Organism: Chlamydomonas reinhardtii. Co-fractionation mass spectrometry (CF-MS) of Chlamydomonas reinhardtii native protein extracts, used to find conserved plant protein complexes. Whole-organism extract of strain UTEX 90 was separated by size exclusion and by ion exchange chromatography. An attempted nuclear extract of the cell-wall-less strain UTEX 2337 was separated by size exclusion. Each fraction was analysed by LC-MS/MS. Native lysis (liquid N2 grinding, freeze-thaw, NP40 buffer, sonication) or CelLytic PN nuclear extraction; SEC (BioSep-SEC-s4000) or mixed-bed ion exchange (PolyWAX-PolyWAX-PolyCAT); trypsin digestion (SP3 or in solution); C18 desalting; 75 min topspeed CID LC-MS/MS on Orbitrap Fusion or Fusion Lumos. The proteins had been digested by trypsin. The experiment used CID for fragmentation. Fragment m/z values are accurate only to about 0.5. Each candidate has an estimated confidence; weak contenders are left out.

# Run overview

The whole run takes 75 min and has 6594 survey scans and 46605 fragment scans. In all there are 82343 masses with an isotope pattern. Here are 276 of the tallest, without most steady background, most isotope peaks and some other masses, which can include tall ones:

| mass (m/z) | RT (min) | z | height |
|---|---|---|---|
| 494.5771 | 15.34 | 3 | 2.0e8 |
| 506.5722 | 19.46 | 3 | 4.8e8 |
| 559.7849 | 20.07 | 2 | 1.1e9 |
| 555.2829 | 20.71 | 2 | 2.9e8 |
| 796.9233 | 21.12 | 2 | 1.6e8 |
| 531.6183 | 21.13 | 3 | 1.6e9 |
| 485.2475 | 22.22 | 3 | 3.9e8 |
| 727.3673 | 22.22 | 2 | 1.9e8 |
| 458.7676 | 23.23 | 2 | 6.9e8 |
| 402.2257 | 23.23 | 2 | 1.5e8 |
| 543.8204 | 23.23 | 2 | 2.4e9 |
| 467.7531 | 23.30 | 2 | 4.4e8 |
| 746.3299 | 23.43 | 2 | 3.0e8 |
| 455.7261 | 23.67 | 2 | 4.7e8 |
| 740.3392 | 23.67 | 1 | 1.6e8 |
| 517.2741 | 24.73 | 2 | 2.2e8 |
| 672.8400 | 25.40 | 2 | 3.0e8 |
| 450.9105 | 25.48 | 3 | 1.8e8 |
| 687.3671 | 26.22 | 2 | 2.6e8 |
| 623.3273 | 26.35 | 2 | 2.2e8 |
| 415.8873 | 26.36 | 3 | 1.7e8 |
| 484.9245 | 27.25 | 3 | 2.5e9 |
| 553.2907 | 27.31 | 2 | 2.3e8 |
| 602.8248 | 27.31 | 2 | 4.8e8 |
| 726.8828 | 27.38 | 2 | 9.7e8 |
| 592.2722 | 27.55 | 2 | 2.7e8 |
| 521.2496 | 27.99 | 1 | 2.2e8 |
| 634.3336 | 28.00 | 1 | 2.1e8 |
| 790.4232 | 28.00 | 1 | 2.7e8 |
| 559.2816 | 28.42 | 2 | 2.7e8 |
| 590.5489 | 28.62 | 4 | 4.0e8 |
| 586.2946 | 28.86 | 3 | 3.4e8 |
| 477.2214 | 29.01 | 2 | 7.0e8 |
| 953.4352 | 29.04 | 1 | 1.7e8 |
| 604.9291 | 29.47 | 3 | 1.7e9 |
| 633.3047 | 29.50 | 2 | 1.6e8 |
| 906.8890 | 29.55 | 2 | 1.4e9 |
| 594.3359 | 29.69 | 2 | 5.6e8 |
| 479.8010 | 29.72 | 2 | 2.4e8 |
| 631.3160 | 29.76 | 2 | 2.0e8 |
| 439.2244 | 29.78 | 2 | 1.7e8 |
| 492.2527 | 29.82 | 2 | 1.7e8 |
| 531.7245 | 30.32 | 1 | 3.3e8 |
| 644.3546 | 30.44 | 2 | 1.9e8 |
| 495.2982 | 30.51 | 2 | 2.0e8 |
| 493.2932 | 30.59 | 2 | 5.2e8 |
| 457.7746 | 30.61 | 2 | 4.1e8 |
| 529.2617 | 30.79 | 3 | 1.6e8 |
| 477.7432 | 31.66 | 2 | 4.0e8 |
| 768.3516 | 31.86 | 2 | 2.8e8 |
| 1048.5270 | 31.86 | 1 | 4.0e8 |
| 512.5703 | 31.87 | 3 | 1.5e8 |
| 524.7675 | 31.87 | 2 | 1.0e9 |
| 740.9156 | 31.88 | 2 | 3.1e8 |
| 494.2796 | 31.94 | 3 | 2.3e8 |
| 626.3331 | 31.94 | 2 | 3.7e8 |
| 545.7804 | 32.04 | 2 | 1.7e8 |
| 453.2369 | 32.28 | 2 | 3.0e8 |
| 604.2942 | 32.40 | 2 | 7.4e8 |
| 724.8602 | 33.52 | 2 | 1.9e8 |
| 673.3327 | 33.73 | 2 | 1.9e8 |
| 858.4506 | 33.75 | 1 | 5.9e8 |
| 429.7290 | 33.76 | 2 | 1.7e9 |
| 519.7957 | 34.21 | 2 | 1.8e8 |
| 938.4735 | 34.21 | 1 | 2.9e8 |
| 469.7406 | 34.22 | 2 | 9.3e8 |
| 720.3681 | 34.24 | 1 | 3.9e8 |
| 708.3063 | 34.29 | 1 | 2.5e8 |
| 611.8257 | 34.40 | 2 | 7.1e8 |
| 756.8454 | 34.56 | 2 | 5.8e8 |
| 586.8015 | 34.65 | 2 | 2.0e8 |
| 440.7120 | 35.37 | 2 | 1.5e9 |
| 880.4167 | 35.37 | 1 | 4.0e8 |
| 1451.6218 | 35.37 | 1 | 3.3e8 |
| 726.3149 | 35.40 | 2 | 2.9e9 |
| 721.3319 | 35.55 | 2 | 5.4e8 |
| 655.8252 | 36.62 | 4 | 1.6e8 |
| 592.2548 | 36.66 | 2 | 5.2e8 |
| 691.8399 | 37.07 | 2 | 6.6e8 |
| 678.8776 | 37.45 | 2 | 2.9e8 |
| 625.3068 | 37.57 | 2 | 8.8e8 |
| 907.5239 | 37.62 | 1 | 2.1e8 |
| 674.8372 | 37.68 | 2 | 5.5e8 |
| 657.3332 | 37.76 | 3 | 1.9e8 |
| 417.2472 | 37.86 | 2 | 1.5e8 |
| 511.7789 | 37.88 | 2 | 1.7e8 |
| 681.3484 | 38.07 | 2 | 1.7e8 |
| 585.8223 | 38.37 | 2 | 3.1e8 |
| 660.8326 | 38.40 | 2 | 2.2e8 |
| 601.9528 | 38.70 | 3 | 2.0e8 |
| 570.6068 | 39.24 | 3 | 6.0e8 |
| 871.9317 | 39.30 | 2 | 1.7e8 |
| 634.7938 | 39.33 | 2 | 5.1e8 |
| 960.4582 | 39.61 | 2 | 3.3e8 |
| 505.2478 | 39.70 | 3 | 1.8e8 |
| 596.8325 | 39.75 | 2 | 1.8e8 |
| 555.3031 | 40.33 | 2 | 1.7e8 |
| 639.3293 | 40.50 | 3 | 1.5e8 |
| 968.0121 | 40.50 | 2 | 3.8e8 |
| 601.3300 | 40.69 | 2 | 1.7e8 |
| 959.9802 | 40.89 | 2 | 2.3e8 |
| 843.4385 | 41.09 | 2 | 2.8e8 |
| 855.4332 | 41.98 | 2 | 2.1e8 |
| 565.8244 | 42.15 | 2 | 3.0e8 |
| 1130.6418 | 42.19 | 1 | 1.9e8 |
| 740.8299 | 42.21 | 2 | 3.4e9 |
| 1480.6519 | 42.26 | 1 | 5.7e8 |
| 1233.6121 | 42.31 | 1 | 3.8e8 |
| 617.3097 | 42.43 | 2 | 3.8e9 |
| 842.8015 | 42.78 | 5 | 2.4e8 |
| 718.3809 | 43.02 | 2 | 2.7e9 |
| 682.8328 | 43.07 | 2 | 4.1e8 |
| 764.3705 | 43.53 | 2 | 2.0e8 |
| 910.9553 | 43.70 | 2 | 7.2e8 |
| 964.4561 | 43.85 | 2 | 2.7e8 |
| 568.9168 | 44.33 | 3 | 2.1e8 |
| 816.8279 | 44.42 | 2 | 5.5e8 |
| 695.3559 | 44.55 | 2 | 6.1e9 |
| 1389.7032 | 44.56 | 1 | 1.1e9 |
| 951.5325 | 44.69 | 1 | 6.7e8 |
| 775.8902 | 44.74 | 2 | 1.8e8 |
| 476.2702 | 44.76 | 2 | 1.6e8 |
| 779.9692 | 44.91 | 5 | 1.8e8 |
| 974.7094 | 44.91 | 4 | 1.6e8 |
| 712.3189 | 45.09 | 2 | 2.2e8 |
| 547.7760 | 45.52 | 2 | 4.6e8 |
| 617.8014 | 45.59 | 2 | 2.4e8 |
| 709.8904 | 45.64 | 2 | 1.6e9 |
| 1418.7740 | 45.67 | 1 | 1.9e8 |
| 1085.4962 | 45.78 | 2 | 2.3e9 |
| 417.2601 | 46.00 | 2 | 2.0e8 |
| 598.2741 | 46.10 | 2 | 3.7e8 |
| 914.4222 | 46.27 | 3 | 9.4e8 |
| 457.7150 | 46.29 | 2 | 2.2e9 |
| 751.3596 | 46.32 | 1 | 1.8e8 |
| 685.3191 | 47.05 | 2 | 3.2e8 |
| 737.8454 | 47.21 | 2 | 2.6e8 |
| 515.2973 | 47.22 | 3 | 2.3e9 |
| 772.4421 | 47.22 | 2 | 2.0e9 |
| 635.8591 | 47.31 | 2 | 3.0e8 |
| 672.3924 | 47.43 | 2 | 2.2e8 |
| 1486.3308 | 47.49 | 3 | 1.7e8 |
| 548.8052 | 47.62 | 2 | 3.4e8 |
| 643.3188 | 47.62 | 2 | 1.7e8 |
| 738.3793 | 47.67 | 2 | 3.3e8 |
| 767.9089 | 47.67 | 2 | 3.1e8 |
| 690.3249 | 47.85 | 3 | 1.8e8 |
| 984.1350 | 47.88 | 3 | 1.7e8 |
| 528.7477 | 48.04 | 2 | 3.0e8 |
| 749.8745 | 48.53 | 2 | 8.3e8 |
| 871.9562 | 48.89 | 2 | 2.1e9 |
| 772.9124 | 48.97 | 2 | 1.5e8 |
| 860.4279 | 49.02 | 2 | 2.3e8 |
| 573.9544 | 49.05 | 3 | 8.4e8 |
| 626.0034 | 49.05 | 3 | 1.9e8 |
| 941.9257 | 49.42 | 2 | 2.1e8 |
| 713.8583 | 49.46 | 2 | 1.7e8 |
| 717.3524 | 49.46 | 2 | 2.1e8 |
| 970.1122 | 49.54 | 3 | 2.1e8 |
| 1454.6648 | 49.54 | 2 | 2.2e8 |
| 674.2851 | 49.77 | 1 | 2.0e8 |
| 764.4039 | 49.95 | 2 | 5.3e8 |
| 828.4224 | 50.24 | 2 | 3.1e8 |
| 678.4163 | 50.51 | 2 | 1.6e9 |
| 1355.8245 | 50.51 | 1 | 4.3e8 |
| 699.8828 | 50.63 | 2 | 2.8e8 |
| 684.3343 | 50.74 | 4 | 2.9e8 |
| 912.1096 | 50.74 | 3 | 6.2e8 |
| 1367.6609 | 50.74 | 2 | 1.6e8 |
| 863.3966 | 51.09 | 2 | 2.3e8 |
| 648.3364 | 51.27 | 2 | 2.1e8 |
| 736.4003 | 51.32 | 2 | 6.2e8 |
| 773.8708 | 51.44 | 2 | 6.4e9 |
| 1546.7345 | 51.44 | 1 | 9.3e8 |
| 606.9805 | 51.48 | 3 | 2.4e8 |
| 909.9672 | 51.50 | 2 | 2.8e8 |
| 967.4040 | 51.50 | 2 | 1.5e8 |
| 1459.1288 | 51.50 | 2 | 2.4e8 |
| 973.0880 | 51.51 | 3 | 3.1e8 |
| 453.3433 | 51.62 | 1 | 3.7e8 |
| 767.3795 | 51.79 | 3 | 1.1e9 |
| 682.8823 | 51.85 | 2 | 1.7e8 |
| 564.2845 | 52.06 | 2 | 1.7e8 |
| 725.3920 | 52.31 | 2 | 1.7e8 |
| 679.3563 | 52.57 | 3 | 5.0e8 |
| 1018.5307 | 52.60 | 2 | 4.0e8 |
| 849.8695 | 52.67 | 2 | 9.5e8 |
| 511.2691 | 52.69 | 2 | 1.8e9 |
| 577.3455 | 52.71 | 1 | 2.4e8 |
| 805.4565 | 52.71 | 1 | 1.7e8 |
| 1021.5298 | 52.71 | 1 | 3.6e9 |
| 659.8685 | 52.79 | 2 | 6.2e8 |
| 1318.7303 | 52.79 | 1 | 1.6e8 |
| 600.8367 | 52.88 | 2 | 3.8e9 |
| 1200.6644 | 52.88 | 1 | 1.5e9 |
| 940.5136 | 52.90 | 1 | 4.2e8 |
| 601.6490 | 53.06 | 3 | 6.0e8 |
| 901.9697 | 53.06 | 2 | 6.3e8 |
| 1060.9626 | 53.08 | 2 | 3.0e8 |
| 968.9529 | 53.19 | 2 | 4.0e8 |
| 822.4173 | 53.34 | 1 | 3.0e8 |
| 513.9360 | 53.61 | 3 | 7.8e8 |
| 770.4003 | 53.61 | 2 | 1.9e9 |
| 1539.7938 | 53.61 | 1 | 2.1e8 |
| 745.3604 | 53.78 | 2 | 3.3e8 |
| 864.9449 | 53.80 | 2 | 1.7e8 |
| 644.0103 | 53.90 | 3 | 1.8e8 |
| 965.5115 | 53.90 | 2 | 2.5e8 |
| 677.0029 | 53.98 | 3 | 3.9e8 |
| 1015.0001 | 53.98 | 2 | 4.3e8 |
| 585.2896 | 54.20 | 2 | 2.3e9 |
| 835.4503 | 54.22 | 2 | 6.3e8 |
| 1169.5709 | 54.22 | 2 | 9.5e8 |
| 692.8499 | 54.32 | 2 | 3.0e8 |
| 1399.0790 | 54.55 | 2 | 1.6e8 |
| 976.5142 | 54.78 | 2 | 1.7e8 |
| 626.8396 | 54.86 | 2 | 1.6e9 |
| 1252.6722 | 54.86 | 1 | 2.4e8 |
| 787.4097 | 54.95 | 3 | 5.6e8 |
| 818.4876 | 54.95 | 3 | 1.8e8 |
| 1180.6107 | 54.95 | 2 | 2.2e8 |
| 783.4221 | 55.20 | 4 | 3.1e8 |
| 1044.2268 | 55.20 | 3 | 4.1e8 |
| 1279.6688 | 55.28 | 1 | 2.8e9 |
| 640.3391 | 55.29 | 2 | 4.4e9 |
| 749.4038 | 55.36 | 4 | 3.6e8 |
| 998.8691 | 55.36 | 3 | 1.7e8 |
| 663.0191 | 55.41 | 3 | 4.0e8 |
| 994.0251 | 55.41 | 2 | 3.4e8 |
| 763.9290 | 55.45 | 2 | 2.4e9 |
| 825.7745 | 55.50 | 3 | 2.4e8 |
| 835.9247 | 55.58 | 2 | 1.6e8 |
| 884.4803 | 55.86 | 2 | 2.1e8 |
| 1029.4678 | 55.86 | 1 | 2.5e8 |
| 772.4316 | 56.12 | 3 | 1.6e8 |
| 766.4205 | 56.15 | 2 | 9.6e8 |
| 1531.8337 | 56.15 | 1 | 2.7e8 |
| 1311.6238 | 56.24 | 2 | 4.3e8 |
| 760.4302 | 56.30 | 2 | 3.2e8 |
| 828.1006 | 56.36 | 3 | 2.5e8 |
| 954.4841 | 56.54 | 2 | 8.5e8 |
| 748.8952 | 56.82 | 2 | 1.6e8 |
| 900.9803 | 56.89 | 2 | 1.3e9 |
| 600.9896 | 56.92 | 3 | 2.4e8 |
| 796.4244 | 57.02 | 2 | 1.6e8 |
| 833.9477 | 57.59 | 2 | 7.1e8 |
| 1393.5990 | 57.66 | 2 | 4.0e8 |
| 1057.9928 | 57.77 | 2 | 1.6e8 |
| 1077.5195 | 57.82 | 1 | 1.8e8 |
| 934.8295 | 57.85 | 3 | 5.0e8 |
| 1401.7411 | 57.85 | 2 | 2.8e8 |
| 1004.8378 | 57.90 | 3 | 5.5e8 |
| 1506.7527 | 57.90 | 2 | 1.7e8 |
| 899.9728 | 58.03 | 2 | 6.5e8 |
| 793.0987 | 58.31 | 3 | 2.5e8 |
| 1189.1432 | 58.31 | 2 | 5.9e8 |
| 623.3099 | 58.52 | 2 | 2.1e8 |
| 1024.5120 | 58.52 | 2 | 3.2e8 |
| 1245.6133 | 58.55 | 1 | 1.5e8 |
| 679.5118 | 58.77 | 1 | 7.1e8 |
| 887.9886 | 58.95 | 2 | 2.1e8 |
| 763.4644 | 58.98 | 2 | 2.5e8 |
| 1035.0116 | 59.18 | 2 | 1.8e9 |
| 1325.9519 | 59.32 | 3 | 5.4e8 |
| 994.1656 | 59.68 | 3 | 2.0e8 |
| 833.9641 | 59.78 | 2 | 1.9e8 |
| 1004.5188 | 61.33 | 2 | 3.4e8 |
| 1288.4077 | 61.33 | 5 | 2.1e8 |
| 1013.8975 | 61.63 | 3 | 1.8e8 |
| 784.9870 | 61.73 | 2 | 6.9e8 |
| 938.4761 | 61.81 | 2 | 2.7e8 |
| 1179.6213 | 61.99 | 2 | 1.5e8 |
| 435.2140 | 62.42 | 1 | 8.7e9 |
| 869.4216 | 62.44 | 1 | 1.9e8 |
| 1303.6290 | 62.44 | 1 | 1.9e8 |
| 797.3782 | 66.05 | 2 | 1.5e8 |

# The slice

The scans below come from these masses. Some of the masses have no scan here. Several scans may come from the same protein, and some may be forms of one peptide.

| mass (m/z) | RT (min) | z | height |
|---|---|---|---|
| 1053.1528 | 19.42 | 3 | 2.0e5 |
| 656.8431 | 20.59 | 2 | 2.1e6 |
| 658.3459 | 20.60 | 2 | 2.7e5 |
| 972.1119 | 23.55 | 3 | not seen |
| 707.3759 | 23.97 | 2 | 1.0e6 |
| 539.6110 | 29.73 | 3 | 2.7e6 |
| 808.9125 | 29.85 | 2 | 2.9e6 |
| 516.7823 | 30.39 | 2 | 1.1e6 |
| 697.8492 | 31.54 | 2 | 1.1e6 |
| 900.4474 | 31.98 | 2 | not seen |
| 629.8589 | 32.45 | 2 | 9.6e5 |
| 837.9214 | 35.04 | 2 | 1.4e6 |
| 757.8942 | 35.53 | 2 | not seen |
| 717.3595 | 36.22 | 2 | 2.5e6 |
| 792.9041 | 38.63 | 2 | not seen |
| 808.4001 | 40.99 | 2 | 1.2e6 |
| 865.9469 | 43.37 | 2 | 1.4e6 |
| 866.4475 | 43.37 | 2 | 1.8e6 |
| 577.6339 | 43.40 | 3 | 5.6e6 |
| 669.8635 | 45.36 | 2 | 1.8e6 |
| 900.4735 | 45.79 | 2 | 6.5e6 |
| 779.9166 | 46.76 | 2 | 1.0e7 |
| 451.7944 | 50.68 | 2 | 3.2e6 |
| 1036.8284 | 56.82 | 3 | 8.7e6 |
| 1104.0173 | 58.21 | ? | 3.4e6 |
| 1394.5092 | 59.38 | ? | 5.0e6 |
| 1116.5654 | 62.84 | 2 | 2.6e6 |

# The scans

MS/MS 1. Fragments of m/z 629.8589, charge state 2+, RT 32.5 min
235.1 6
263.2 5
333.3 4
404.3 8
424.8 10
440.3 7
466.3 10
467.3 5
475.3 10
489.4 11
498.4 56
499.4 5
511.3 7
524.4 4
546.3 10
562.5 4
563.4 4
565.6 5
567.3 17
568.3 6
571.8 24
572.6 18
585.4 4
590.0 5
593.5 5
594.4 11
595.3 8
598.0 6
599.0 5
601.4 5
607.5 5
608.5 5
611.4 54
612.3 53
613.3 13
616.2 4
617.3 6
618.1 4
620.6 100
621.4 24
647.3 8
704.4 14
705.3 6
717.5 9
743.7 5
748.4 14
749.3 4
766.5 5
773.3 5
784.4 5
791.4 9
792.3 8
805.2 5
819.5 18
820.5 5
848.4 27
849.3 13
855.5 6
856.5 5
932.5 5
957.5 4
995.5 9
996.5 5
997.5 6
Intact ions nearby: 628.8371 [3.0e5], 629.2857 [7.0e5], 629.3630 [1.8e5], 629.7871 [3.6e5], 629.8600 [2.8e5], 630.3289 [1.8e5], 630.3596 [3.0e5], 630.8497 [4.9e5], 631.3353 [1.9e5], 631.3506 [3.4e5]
Rank 1: LAAALATTAAAASR, 99%
Explained peaks:
333.3	y3
404.3	y4
440.3	b5
475.3	y5
511.3	b6
546.3	y6
594.4	b7-H2O
620.6	precursor-H2O^2
647.3	y7
748.4	y8
749.3	y8 iso1
766.5	b9-H2O
784.4	b9
819.5	y9
820.5	y9 iso1
855.5	b10
932.5	y10
997.5	b12

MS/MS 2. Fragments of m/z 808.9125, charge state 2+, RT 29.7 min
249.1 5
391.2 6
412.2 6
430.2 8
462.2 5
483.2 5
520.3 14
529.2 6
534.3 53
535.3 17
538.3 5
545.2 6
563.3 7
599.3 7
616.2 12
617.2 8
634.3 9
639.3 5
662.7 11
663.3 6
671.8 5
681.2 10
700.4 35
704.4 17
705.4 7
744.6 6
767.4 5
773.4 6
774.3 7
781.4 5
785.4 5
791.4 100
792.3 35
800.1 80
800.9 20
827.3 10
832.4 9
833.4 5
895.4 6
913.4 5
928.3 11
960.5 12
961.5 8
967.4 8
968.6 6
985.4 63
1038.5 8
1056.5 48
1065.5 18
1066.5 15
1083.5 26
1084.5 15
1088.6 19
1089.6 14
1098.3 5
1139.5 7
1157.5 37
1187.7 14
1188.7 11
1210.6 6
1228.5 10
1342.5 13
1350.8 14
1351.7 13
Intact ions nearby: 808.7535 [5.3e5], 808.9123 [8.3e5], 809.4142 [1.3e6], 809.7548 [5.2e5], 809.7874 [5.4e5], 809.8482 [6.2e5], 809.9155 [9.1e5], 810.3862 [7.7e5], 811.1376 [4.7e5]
Rank 1: EHYVQQQGLPVYR, 99%
Explained peaks:
249.1	b2-H2O
412.2	b3-H2O
430.2	b3
529.2	b4
534.3	y4
535.3	y4 iso1
639.3	b5-H2O
704.4	y6
705.4	y6 iso1
744.6	y12^2
767.4	b6-H2O
785.4	b6
800.1	precursor-H2O^2
832.4	y7
833.4	y7 iso1
895.4	b7-H2O
913.4	b7
960.5	y8
961.5	y8 iso1
1065.5	b9-H2O
1083.5	b9
1084.5	b9 iso1
1088.6	y9
1089.6	y9 iso1
1187.7	y10
1188.7	y10 iso1
1350.8	y11
1351.7	y11 iso1

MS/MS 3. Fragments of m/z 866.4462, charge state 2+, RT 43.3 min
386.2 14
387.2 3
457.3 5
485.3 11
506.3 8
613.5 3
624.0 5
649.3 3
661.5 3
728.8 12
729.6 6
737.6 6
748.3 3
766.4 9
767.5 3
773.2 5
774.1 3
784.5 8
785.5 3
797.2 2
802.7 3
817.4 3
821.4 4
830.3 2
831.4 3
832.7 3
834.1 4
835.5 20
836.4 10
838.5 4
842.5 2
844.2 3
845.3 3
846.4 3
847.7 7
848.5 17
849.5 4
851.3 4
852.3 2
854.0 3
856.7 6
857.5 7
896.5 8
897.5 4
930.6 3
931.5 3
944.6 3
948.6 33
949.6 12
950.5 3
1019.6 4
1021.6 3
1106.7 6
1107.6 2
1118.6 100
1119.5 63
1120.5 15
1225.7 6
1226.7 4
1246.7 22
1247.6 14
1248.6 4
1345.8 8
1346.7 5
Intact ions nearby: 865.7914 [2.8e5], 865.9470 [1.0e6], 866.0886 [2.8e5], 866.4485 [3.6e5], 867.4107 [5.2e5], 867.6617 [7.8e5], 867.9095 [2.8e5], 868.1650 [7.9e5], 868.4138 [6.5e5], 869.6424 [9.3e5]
Rank 1: WAQVKPADSLESPFR at M+1, 99%
Explained peaks:
386.2	b3
387.2	b3 iso1
457.3	a4
485.3	b4
506.3	y4
613.5	b5
624.0	y11^2
737.6	y13^2
748.3	y6
835.5	y7
836.4	y7 iso1
896.5	b8
897.5	b8 iso1
1021.6	y9
1118.6	y10
1119.5	y10 iso1
1225.7	b11
1226.7	b11 iso1
1246.7	y11
1247.6	y11 iso1
1345.8	y12
1346.7	y12 iso1

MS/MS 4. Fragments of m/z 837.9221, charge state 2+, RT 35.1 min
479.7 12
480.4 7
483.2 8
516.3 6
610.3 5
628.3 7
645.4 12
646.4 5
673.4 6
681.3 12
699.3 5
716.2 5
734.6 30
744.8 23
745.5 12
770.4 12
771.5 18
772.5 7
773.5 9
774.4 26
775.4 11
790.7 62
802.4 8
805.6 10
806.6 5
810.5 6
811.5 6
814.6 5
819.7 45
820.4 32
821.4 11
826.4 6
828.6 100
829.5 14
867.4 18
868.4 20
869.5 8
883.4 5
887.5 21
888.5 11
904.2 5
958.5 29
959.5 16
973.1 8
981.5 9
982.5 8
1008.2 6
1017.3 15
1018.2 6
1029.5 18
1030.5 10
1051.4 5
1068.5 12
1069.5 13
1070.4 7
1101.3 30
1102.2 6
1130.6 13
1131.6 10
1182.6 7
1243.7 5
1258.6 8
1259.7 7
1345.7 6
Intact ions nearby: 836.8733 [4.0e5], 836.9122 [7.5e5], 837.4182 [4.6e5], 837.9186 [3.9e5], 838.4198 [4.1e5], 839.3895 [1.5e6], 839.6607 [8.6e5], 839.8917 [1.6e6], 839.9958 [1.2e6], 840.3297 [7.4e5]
Rank 1: QSAEQTAALEEQLQK at M+1, 98%
Explained peaks:
645.4	y5 or b6
699.3	b7-NH3
770.4	b8-NH3
773.5	y14^2
774.4	y6
775.4	y6 iso1
828.6	precursor-H2O^2
883.4	b9-NH3
887.5	y7
888.5	y7 iso1
958.5	y8
959.5	y8 iso1
1029.5	y9
1030.5	y9 iso1
1130.6	y10
1131.6	y10 iso1
1258.6	y11
1259.7	y11 iso1

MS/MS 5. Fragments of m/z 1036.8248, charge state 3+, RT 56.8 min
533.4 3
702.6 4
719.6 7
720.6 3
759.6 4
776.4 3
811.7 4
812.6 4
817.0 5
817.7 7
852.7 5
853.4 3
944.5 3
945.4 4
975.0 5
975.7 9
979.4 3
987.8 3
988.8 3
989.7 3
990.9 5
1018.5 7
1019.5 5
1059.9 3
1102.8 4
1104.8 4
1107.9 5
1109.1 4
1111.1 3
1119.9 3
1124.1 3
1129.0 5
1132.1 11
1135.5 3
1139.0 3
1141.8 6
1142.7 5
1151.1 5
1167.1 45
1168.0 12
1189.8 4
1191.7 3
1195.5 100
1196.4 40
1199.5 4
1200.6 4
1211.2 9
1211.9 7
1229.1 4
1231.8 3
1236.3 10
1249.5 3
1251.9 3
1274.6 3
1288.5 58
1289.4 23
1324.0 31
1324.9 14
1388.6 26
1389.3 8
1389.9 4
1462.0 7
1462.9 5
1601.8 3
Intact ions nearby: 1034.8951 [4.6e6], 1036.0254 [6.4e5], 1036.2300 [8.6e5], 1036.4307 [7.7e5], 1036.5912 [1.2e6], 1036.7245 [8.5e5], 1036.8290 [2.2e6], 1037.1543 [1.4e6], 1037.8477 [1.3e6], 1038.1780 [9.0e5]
Rank 1: NAFEAWGPEAFALAPEHGAPGAVFFSSSSR at M+1, 90%
Explained peaks:
533.4	b5
719.6	b6
720.6	b6 iso1
776.4	b7
852.7	y17^2
987.8	y9
1018.5	y20^2
1141.8	y11
1142.7	y11 iso1
1167.1	y23^2
1195.5	y24^2
1251.9	y13-H2O
1288.5	y25^2
1324.0	y26^2
1388.6	y27^2
1462.0	y28^2

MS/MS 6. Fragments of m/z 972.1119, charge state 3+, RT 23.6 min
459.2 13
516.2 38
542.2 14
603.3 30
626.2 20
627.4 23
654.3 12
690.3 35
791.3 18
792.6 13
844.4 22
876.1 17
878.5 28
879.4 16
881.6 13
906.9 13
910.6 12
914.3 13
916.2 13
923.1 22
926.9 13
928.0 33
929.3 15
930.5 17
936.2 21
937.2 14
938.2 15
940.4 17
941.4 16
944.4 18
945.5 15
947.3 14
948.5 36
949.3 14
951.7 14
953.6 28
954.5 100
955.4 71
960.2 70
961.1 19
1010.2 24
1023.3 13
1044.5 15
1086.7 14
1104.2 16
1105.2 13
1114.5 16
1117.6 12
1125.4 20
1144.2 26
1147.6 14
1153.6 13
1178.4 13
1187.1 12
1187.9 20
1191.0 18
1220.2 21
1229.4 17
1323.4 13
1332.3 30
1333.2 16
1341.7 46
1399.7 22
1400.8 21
Rank 1: AAVDNASGPSSSGQGLSTSSSTSSTSSGPGASK, 90%
Explained peaks:
459.2	y5
516.2	y6
542.2	b6
603.3	y7
690.3	y8
791.3	y9
878.5	y10
879.4	y10 iso1
881.6	b20^2
936.2	y21^2
940.4	b11-NH3
948.5	y11-NH3
949.3	y11-NH3 iso1
1010.2	b23-H2O^2
1023.3	y23^2
1044.5	b12
1104.2	b25-H2O^2
1147.6	b26-H2O^2
1153.6	y13
1187.1	y27^2
1229.4	b14
1332.3	b31-H2O^2
1399.7	b16
1400.8	b16 iso1

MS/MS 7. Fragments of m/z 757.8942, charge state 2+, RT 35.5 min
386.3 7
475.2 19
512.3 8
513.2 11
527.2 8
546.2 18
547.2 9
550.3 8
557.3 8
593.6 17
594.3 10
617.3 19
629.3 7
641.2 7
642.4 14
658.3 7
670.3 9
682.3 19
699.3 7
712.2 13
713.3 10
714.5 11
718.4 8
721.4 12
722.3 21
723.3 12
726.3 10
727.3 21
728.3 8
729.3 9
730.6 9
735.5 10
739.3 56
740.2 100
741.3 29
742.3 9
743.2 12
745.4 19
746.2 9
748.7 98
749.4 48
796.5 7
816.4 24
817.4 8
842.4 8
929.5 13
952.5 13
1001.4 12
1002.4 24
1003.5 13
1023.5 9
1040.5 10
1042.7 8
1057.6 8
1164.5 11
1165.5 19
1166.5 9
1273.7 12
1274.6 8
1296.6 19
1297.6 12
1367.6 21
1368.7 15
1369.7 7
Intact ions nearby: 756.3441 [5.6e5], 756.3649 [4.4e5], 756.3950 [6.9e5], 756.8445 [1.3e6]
Rank 1: QLSEQLAQAAAEQK, 99%
Explained peaks:
386.3	y3-H2O
475.2	y4
546.2	y5
617.3	y6
682.3	b6-NH3
699.3	b6
745.4	y7
746.2	y7 iso1
748.7	precursor-H2O^2
816.4	y8
817.4	y8 iso1
929.5	y9
952.5	b9-NH3
1023.5	b10-NH3
1040.5	b10
1057.6	y10
1273.7	y12
1274.6	y12 iso1

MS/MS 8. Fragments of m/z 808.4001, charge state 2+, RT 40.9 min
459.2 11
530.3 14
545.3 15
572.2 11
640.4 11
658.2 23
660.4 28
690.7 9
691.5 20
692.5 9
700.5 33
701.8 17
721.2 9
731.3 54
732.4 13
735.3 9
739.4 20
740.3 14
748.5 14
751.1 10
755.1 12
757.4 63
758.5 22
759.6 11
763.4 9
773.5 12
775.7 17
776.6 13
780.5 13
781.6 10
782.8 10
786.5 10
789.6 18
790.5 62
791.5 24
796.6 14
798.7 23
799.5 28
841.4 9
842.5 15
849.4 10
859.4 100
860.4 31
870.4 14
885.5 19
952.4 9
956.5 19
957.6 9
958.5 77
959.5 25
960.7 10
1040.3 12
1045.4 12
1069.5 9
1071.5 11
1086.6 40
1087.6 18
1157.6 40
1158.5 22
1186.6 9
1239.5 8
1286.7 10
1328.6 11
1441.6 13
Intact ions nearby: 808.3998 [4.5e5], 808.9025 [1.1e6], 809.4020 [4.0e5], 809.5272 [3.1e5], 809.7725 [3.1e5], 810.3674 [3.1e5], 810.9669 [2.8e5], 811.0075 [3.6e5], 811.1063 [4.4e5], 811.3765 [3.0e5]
Rank 1: SELEAQVQADDAALR, 99%
Explained peaks:
459.2	b4
530.3	b5
545.3	y5
640.4	b6-H2O
658.2	b6
660.4	y6
700.5	y13^2
731.3	y7
732.4	y7 iso1
739.4	b7-H2O
757.4	b7
758.5	b7 iso1
799.5	precursor-H2O^2
841.4	y8-H2O
859.4	y8
860.4	y8 iso1
885.5	b8
956.5	b9
957.6	b9 iso1
958.5	y9
959.5	y9 iso1
1069.5	y10-NH3
1071.5	b10
1086.6	y10
1087.6	y10 iso1
1157.6	y11
1158.5	y11 iso1
1186.6	b11
1239.5	b12-H2O
1286.7	y12
1328.6	b13
1441.6	b14

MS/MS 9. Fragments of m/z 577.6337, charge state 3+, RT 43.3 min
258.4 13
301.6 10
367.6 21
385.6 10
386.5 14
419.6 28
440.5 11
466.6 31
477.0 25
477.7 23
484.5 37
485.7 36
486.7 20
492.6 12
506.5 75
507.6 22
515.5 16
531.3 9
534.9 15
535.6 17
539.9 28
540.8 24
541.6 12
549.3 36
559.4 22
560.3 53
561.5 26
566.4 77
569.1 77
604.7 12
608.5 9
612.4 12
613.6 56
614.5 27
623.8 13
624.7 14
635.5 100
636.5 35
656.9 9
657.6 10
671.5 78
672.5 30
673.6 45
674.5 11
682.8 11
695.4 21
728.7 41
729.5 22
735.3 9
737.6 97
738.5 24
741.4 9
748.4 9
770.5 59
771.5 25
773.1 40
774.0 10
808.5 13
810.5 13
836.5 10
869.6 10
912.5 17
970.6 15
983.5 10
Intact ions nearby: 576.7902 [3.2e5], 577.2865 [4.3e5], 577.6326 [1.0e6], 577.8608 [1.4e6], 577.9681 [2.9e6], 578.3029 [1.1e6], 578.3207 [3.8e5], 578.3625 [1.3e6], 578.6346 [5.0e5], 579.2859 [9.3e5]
Rank 1: WAQVKPADSLESPFR, 99%
Explained peaks:
492.6	b9^2
506.5	y4
507.6	y4 iso1
549.3	b10^2
613.6	b5 or b11^2
635.5	y5
636.5	y5 iso1
673.6	y12^2
737.6	y13^2
773.1	y14^2

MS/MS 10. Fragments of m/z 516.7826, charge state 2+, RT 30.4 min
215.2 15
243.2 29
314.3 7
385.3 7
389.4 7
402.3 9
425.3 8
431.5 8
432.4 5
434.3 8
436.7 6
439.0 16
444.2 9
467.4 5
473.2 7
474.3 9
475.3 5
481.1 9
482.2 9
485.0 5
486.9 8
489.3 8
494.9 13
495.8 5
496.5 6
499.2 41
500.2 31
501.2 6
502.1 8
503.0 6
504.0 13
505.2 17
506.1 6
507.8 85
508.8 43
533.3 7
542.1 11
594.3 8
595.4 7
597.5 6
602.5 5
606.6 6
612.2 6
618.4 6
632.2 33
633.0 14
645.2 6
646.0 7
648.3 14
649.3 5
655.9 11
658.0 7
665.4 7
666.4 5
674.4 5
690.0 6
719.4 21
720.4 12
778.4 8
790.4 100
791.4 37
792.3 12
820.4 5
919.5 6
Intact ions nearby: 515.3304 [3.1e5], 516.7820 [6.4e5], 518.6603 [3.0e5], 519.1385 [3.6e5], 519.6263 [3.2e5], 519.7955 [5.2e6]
Rank 1: LEAADVSSLK, 99%
Explained peaks:
215.2	a2
243.2	b2
314.3	b3
385.3	b4
434.3	y4
482.2	b5-H2O
507.8	precursor-H2O^2
533.3	y5
648.3	y6
649.3	y6 iso1
719.4	y7
720.4	y7 iso1
790.4	y8
791.4	y8 iso1
919.5	y9

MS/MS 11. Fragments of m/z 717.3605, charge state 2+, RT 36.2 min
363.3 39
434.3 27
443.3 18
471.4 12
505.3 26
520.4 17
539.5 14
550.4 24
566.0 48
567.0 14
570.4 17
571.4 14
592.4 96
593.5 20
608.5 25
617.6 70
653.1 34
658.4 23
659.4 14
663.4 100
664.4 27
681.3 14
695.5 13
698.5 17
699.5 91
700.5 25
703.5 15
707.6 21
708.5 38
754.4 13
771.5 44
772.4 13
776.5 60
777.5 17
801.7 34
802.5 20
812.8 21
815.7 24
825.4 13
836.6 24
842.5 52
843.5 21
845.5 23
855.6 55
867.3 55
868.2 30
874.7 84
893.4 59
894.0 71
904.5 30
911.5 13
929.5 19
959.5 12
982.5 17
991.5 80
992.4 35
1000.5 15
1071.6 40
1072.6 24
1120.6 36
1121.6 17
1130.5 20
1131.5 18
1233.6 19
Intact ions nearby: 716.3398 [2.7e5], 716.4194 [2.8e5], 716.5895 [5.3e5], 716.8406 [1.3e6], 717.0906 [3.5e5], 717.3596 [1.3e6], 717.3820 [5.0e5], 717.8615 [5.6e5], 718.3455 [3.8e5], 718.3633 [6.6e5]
Rank 1: AELESQLASAASEK, 99%
Explained peaks:
363.3	y3
434.3	y4
443.3	b4
505.3	y5
592.4	y6
593.5	y6 iso1
617.6	y12^2
658.4	b6
663.4	y7
664.4	y7 iso1
708.5	precursor-H2O^2
754.4	b7-NH3
771.5	b7
772.4	b7 iso1
776.5	y8
777.5	y8 iso1
825.4	b8-NH3
842.5	b8
843.5	b8 iso1
904.5	y9
911.5	b9-H2O
929.5	b9
982.5	b10-H2O
991.5	y10
992.4	y10 iso1
1000.5	b10
1071.6	b11
1072.6	b11 iso1
1120.6	y11
1121.6	y11 iso1
1233.6	y12

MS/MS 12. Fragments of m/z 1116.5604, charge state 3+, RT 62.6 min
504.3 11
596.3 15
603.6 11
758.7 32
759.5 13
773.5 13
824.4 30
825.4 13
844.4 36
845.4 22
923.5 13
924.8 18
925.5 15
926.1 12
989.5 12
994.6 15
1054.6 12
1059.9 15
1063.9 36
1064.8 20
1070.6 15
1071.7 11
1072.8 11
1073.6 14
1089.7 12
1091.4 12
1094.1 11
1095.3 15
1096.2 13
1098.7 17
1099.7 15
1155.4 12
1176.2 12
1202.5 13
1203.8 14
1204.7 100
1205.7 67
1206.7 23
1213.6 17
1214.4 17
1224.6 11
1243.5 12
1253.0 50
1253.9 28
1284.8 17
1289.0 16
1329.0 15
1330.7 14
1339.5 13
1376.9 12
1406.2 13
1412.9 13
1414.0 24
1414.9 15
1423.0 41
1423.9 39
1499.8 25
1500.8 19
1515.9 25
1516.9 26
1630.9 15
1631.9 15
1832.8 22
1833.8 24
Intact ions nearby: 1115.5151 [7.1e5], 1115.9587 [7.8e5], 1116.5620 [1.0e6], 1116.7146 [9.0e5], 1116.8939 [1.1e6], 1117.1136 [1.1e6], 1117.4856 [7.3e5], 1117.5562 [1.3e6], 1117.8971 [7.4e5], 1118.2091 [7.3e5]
Rank 1: EFQVPATAPDWSAVFADPTLPLAVDIGSGYGR, 90%
Explained peaks:
504.3	b4
596.3	y6
758.7	y15^2
773.5	b7
824.4	y8
825.4	y8 iso1
844.4	b8
845.4	b8 iso1
923.5	y9
994.6	y10
1063.9	b20-H2O^2
1072.8	b20^2
1204.7	y12
1205.7	y12 iso1
1224.6	b11-H2O
1253.0	y24^2
1376.9	b26^2
1423.0	y28^2
1499.8	b14
1500.8	b14 iso1
1515.9	y15
1516.9	y15 iso1
1630.9	y16
1631.9	y16 iso1
1832.8	b17
1833.8	b17 iso1

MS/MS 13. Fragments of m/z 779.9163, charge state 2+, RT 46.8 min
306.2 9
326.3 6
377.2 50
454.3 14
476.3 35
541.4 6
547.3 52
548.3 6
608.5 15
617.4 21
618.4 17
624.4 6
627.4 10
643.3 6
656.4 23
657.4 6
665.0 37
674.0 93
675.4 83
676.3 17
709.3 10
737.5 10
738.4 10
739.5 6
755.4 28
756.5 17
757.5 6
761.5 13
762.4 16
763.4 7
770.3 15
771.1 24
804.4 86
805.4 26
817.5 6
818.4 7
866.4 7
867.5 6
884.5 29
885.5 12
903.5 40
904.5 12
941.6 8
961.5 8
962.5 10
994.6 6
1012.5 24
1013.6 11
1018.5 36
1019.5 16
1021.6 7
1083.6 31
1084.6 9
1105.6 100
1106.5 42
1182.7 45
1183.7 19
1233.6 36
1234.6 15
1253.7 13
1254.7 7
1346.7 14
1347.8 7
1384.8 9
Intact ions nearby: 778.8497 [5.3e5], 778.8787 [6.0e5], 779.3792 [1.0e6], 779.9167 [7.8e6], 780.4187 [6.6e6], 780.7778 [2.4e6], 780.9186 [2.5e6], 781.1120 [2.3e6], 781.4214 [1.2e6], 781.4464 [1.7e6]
Rank 1: VLLQSDVEGAAVAMR, 99%
Explained peaks:
306.2	y2
326.3	b3
377.2	y3
454.3	b4
476.3	y4
541.4	b5
547.3	y5
548.3	y5 iso1
608.5	y12-H2O^2
617.4	y12^2
656.4	b6
665.0	y13-H2O^2
674.0	y13^2
675.4	y7
676.3	y7 iso1
737.5	b7-H2O
755.4	b7
756.5	b7 iso1
771.1	precursor-H2O^2
804.4	y8
805.4	y8 iso1
866.4	b8-H2O
884.5	b8
903.5	y9
904.5	y9 iso1
941.6	b9
994.6	b10-H2O
1012.5	b10
1013.6	b10 iso1
1018.5	y10
1019.5	y10 iso1
1083.6	b11
1084.6	b11 iso1
1105.6	y11
1106.5	y11 iso1
1182.7	b12
1183.7	b12 iso1
1233.6	y12
1234.6	y12 iso1
1253.7	b13
1254.7	b13 iso1
1346.7	y13
1347.8	y13 iso1
1384.8	b14

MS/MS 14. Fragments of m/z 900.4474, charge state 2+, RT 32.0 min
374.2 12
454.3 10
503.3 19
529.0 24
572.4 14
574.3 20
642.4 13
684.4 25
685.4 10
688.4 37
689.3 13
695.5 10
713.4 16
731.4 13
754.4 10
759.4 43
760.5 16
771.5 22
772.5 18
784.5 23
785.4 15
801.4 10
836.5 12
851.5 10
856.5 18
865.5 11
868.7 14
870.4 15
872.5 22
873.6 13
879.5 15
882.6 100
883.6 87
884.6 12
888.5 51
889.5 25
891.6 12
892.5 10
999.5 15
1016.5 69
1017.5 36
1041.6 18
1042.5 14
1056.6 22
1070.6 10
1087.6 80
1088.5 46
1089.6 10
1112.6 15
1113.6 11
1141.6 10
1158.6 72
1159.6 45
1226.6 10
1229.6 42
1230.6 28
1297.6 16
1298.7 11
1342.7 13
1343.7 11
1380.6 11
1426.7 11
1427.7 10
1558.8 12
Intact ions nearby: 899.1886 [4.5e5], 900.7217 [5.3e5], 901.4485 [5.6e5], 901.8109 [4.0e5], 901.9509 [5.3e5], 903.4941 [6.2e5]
Rank 1: LQSELAAAQEANAEQAR, 99%
Explained peaks:
374.2	y3
503.3	y4
574.3	y5
642.4	b6
688.4	y6
689.3	y6 iso1
695.5	b7-H2O
713.4	b7
759.4	y7
760.5	y7 iso1
784.5	b8
785.4	b8 iso1
870.4	y8-H2O
888.5	y8
889.5	y8 iso1
891.6	precursor-H2O^2
999.5	y9-NH3
1016.5	y9
1017.5	y9 iso1
1041.6	b10
1042.5	b10 iso1
1087.6	y10
1088.5	y10 iso1
1112.6	b11
1113.6	b11 iso1
1141.6	y11-NH3
1158.6	y11
1159.6	y11 iso1
1226.6	b12
1229.6	y12
1230.6	y12 iso1
1297.6	b13
1298.7	b13 iso1
1342.7	y13
1343.7	y13 iso1
1426.7	b14
1427.7	b14 iso1
1558.8	y15

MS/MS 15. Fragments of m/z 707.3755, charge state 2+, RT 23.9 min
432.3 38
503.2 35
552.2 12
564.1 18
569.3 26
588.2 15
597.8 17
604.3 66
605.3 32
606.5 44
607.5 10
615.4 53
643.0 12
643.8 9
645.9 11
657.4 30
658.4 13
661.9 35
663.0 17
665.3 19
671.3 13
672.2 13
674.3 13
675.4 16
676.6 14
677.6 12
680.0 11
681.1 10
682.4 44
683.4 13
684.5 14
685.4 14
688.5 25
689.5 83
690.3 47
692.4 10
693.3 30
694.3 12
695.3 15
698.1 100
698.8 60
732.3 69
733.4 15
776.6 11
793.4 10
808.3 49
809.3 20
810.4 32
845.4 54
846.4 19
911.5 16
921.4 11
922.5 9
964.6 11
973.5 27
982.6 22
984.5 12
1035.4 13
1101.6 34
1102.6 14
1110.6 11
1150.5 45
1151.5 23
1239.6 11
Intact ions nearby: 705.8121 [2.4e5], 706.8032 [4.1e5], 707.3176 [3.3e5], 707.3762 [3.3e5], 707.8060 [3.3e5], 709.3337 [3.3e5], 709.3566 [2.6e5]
Rank 1: ALQQQLQTAQER, 99%
Explained peaks:
432.3	y3
503.2	y4
552.2	b5-NH3
569.3	b5
604.3	y5
605.3	y5 iso1
615.4	y10^2
665.3	b6-NH3
682.4	b6
683.4	b6 iso1
698.1	precursor-H2O^2
732.3	y6
733.4	y6 iso1
793.4	b7-NH3
810.4	b7
845.4	y7
846.4	y7 iso1
911.5	b8
964.6	b9-H2O
973.5	y8
982.6	b9
1101.6	y9
1102.6	y9 iso1
1110.6	b10
1239.6	b11

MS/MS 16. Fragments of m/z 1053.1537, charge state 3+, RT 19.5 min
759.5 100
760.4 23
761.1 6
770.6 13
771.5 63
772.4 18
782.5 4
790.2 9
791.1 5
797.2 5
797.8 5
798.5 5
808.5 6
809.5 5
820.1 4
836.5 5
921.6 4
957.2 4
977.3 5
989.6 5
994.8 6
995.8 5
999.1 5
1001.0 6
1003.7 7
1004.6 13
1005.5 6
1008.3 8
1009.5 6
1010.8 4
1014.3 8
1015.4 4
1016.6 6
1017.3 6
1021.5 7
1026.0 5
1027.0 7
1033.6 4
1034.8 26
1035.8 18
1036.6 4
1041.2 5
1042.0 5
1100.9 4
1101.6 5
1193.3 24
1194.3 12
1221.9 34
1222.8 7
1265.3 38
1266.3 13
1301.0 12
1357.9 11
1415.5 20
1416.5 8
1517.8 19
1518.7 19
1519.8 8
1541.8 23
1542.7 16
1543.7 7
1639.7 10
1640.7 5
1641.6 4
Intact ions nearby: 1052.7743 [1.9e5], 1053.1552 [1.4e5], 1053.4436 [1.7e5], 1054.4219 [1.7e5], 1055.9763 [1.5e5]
Rank 1: SAAVDNASGPSSSGQGLSTSSSTSSTSSGPGASKR, 90%
Explained peaks:
759.5	y8
760.4	y8 iso1
836.5	y18^2
921.6	y20^2
1014.3	y22^2
1193.3	y26^2
1221.9	y27^2
1265.3	y28^2
1301.0	y29^2
1357.9	y30^2
1415.5	y31^2

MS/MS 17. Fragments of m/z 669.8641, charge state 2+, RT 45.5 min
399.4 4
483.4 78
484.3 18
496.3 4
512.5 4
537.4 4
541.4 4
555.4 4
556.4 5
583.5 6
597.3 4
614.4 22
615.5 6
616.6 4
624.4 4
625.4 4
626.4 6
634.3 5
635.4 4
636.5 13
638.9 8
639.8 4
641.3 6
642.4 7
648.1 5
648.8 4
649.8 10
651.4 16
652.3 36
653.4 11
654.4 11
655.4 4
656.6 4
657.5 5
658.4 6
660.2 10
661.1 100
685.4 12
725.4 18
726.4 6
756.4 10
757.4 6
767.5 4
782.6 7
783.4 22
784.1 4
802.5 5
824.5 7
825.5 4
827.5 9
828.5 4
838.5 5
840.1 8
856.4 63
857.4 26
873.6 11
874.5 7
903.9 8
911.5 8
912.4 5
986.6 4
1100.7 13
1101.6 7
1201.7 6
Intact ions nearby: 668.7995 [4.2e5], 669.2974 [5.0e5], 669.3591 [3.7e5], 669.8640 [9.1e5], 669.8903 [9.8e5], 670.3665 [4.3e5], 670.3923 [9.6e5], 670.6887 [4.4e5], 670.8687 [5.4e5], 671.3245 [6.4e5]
Rank 1: LVDALAAAMPPGGR, 90%
Explained peaks:
399.4	b4
483.4	y5
484.3	y5 iso1
512.5	b5
555.4	a6
583.5	b6
597.3	y6-NH3
614.4	y6
615.5	y6 iso1
626.4	a7
636.5	b7-H2O
654.4	b7
655.4	b7 iso1
661.1	precursor-H2O^2
685.4	y7
725.4	b8
726.4	b8 iso1
756.4	y8
757.4	y8 iso1
827.5	y9
828.5	y9 iso1
838.5	b9-H2O
856.4	b9
857.4	b9 iso1

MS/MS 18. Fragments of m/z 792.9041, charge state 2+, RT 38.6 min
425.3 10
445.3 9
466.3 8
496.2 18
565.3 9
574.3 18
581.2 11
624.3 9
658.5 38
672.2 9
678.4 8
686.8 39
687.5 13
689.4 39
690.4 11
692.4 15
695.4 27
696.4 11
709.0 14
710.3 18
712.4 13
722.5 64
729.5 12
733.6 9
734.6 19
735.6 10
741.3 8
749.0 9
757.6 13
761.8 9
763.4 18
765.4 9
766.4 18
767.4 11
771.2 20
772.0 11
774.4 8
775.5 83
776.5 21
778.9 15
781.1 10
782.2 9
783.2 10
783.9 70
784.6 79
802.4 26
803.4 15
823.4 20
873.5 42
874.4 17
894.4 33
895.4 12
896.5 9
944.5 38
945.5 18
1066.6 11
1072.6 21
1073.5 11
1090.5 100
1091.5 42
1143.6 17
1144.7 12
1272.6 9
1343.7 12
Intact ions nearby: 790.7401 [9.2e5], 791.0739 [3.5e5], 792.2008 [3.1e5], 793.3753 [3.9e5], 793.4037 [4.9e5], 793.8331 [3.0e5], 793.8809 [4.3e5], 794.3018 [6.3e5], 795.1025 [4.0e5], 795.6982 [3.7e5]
Rank 1: QLAEAQAALDEAQAR, 99%
Explained peaks:
425.3	b4-NH3
445.3	y4
496.2	b5-NH3
574.3	y5
624.3	b6-NH3
689.4	y6
690.4	y6 iso1
695.4	b7-NH3
696.4	b7-NH3 iso1
712.4	b7
765.4	b8-H2O
766.4	b8-NH3
767.4	b8-NH3 iso1
783.9	precursor-H2O^2
802.4	y7
803.4	y7 iso1
873.5	y8
874.4	y8 iso1
944.5	y9
945.5	y9 iso1
1072.6	y10
1073.5	y10 iso1
1143.6	y11
1144.7	y11 iso1
1272.6	y12
1343.7	y13

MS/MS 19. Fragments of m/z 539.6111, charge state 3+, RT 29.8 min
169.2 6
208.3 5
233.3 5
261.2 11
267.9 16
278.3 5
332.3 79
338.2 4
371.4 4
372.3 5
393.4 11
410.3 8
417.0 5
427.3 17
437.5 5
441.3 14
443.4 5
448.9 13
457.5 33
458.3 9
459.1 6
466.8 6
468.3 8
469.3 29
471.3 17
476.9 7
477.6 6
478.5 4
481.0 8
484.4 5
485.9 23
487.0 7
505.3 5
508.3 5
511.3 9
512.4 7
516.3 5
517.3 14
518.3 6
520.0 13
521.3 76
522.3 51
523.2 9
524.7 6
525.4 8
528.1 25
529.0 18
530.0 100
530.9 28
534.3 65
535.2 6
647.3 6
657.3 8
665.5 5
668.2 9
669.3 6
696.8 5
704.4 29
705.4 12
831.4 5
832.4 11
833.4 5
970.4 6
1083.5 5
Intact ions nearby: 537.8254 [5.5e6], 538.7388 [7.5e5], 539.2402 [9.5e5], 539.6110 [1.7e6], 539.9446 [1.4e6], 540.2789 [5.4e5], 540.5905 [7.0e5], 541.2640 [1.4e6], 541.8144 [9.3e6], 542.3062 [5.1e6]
The same neutral mass as scan 2, in a different charge state and at about the same time. The peaks in common include scan 2's b9, y4, y6 and y7.
Rank 1: EHYVQQQGLPVYR, 99%
Explained peaks:
267.9	y4^2
338.2	y2
393.4	b6^2
417.0	y7^2
457.5	b7^2
481.0	y8^2
485.9	b8^2
511.3	b4-H2O
516.3	y4-H2O
517.3	y4-NH3
518.3	y4-NH3 iso1
534.3	y4
535.2	y4 iso1
647.3	y5
657.3	b5
704.4	y6
705.4	y6 iso1
832.4	y7
833.4	y7 iso1
970.4	b8
1083.5	b9

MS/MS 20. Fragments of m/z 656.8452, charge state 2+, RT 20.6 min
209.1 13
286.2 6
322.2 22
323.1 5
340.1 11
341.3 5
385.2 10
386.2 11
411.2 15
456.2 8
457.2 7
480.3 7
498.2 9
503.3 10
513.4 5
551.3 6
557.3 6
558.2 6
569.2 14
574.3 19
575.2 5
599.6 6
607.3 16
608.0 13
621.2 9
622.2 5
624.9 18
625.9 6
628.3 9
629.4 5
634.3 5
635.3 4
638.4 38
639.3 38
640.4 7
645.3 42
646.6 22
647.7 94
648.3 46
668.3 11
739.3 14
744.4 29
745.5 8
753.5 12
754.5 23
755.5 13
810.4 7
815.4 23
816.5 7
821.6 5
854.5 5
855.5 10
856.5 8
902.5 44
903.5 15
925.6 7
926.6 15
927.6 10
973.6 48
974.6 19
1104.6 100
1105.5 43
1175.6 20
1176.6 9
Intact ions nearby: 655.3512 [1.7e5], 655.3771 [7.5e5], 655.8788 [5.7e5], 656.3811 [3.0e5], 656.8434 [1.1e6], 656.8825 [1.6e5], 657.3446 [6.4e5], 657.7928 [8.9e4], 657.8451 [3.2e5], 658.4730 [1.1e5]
Rank 1: HAMASAVAASAAVR, 99%
Explained peaks:
209.1	b2
322.2	b3-H2O
340.1	b3
411.2	b4
480.3	b5-H2O
498.2	b5
503.3	y5
551.3	b6-H2O
557.3	y6-NH3
569.2	b6
574.3	y6
575.2	y6 iso1
628.3	y7-NH3
645.3	y7
647.7	precursor-H2O^2
668.3	b7
739.3	b8
744.4	y8
745.5	y8 iso1
810.4	b9
815.4	y9
816.5	y9 iso1
902.5	y10
903.5	y10 iso1
973.6	y11
974.6	y11 iso1
1104.6	y12
1105.5	y12 iso1
1175.6	y13
1176.6	y13 iso1

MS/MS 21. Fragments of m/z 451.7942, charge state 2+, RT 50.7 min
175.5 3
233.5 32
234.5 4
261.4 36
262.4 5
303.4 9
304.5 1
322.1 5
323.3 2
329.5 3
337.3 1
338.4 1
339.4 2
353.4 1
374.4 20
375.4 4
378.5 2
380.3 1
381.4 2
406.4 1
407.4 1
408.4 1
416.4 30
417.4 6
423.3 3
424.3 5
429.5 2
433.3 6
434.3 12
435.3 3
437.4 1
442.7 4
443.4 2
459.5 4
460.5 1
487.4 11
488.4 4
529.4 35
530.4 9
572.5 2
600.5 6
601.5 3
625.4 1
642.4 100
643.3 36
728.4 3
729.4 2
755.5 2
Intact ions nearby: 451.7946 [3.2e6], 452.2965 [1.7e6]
Rank 1: FLLLLQR, 99%
Explained peaks:
233.5	a2
261.4	b2
303.4	y2
374.4	b3
375.4	b3 iso1
416.4	y3
417.4	y3 iso1
459.5	a4
487.4	b4
488.4	b4 iso1
529.4	y4
530.4	y4 iso1
600.5	b5
601.5	b5 iso1
642.4	y5
643.3	y5 iso1
728.4	b6
755.5	y6

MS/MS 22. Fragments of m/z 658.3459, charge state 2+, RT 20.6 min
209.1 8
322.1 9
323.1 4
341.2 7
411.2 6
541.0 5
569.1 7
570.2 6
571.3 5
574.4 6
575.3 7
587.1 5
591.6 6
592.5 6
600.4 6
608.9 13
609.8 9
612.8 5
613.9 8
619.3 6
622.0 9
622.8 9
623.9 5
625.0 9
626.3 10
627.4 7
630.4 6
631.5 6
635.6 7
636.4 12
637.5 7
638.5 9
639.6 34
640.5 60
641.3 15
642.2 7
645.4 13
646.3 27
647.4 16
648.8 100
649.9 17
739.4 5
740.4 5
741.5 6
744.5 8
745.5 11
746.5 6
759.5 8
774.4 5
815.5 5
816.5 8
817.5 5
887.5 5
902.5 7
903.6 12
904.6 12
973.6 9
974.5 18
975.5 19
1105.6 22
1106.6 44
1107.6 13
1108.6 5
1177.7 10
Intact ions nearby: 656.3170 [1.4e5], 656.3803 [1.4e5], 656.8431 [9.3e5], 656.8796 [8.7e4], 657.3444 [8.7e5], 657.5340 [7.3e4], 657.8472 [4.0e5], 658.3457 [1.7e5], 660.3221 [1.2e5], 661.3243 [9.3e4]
Rank 1: HAMASAVAASAAVR at M+3, 90%
Explained peaks:
209.1	b2
322.1	b3-H2O
411.2	b4
569.1	b6
574.4	y6
645.4	y7
739.4	b8
744.5	y8
815.5	y9
902.5	y10
973.6	y11

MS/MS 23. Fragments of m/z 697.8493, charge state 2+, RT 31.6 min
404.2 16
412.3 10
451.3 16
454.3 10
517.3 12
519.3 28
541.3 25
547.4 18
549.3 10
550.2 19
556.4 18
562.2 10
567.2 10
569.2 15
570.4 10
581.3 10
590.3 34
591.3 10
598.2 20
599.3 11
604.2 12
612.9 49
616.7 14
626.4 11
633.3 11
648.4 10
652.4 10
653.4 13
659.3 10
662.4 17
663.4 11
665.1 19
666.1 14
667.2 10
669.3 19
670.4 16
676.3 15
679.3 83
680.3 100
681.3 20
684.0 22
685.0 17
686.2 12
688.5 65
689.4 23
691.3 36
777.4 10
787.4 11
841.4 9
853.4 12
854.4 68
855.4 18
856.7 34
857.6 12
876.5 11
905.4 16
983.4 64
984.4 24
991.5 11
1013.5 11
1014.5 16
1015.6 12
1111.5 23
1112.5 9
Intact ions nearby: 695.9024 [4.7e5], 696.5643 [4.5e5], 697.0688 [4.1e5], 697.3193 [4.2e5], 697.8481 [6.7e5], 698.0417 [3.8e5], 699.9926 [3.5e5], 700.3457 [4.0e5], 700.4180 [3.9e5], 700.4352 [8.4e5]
Rank 1: VALQEYTADSAAR, 99%
Explained peaks:
404.2	y4
412.3	b4
519.3	y5
541.3	b5
556.4	y10^2
590.3	y6
591.3	y6 iso1
612.9	y11^2
648.4	y12^2
688.5	precursor-H2O^2
691.3	y7
787.4	b7-H2O
854.4	y8
855.4	y8 iso1
876.5	b8
983.4	y9
984.4	y9 iso1
991.5	b9
1111.5	y10
1112.5	y10 iso1

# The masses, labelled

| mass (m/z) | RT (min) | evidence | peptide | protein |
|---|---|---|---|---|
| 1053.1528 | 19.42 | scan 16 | SAAVDNASGPSSSGQGLSTSSSTSSTSSGPGASKR | tRNA (guanine(46)-N(7))-methyltransferase (A0A2K3DTW5) |
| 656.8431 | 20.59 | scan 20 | HAMASAVAASAAVR | tRNA (guanine(46)-N(7))-methyltransferase (A0A2K3DTW5) |
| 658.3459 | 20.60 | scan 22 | HAMASAVAASAAVR at M+3 | tRNA (guanine(46)-N(7))-methyltransferase (A0A2K3DTW5) |
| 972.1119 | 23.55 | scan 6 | AAVDNASGPSSSGQGLSTSSSTSSTSSGPGASK | tRNA (guanine(46)-N(7))-methyltransferase (A0A2K3DTW5) |
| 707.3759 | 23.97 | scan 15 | ALQQQLQTAQER | Uncharacterized protein (A0A2K3CT91) |
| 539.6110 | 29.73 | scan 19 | EHYVQQQGLPVYR | tRNA (guanine(46)-N(7))-methyltransferase (A0A2K3DTW5) |
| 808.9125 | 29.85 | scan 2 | EHYVQQQGLPVYR | tRNA (guanine(46)-N(7))-methyltransferase (A0A2K3DTW5) |
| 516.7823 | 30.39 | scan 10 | LEAADVSSLK | Uncharacterized protein (A0A2K3CT91) |
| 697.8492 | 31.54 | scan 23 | VALQEYTADSAAR | Uncharacterized protein (A0A2K3CT91) |
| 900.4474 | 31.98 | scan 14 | LQSELAAAQEANAEQAR | Uncharacterized protein (A0A2K3CT91) |
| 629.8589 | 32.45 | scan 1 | LAAALATTAAAASR | Uncharacterized protein (A0A2K3CT91) |
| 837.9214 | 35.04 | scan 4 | QSAEQTAALEEQLQK at M+1 | Uncharacterized protein (A0A2K3CT91) |
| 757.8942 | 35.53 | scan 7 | QLSEQLAQAAAEQK | Uncharacterized protein (A0A2K3CT91) |
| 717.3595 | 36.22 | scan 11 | AELESQLASAASEK | Uncharacterized protein (A0A2K3CT91) |
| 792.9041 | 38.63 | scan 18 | QLAEAQAALDEAQAR | Uncharacterized protein (A0A2K3CT91) |
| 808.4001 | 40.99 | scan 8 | SELEAQVQADDAALR | Uncharacterized protein (A0A2K3CT91) |
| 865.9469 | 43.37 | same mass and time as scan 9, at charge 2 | WAQVKPADSLESPFR | tRNA (guanine(46)-N(7))-methyltransferase (A0A2K3DTW5) |
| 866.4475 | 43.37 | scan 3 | WAQVKPADSLESPFR at M+1 | tRNA (guanine(46)-N(7))-methyltransferase (A0A2K3DTW5) |
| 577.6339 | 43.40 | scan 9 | WAQVKPADSLESPFR | tRNA (guanine(46)-N(7))-methyltransferase (A0A2K3DTW5) |
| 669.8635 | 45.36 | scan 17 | LVDALAAAMPPGGR | tRNA (guanine(46)-N(7))-methyltransferase (A0A2K3DTW5) |
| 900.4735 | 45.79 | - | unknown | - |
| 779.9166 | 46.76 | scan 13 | VLLQSDVEGAAVAMR | tRNA (guanine(46)-N(7))-methyltransferase (A0A2K3DTW5) |
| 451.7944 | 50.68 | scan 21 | FLLLLQR | tRNA (guanine(46)-N(7))-methyltransferase (A0A2K3DTW5) |
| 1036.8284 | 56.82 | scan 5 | NAFEAWGPEAFALAPEHGAPGAVFFSSSSR at M+1 | tRNA (guanine(46)-N(7))-methyltransferase (A0A2K3DTW5) |
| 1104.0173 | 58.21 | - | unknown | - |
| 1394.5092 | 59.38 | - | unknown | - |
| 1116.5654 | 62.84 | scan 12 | EFQVPATAPDWSAVFADPTLPLAVDIGSGYGR | tRNA (guanine(46)-N(7))-methyltransferase (A0A2K3DTW5) |

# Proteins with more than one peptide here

- Scans 1, 4, 7, 8, 10, 11, 14, 15, 18 and 23: 10 peptides of Uncharacterized protein (CHLRE_16g656950v5, A0A2K3CT91). These scans cover residues 1463-1477, 1718-1732, 1849-1860, 1956-1972, 2015-2027, 2048-2062, 2208-2221, 2297-2306, 2361-2374 and 2597-2610 of its 4661 residues.
- Scans 2, 3, 5, 6, 9, 12, 13, 16, 17, 19, 20, 21 and 22: 10 peptides of tRNA (guanine(46)-N(7))-methyltransferase (CHLRE_04g213500v5, A0A2K3DTW5). These scans cover residues 32-66, 75-89, 115-153, 236-294, 385-398 and 491-503 of its 509 residues.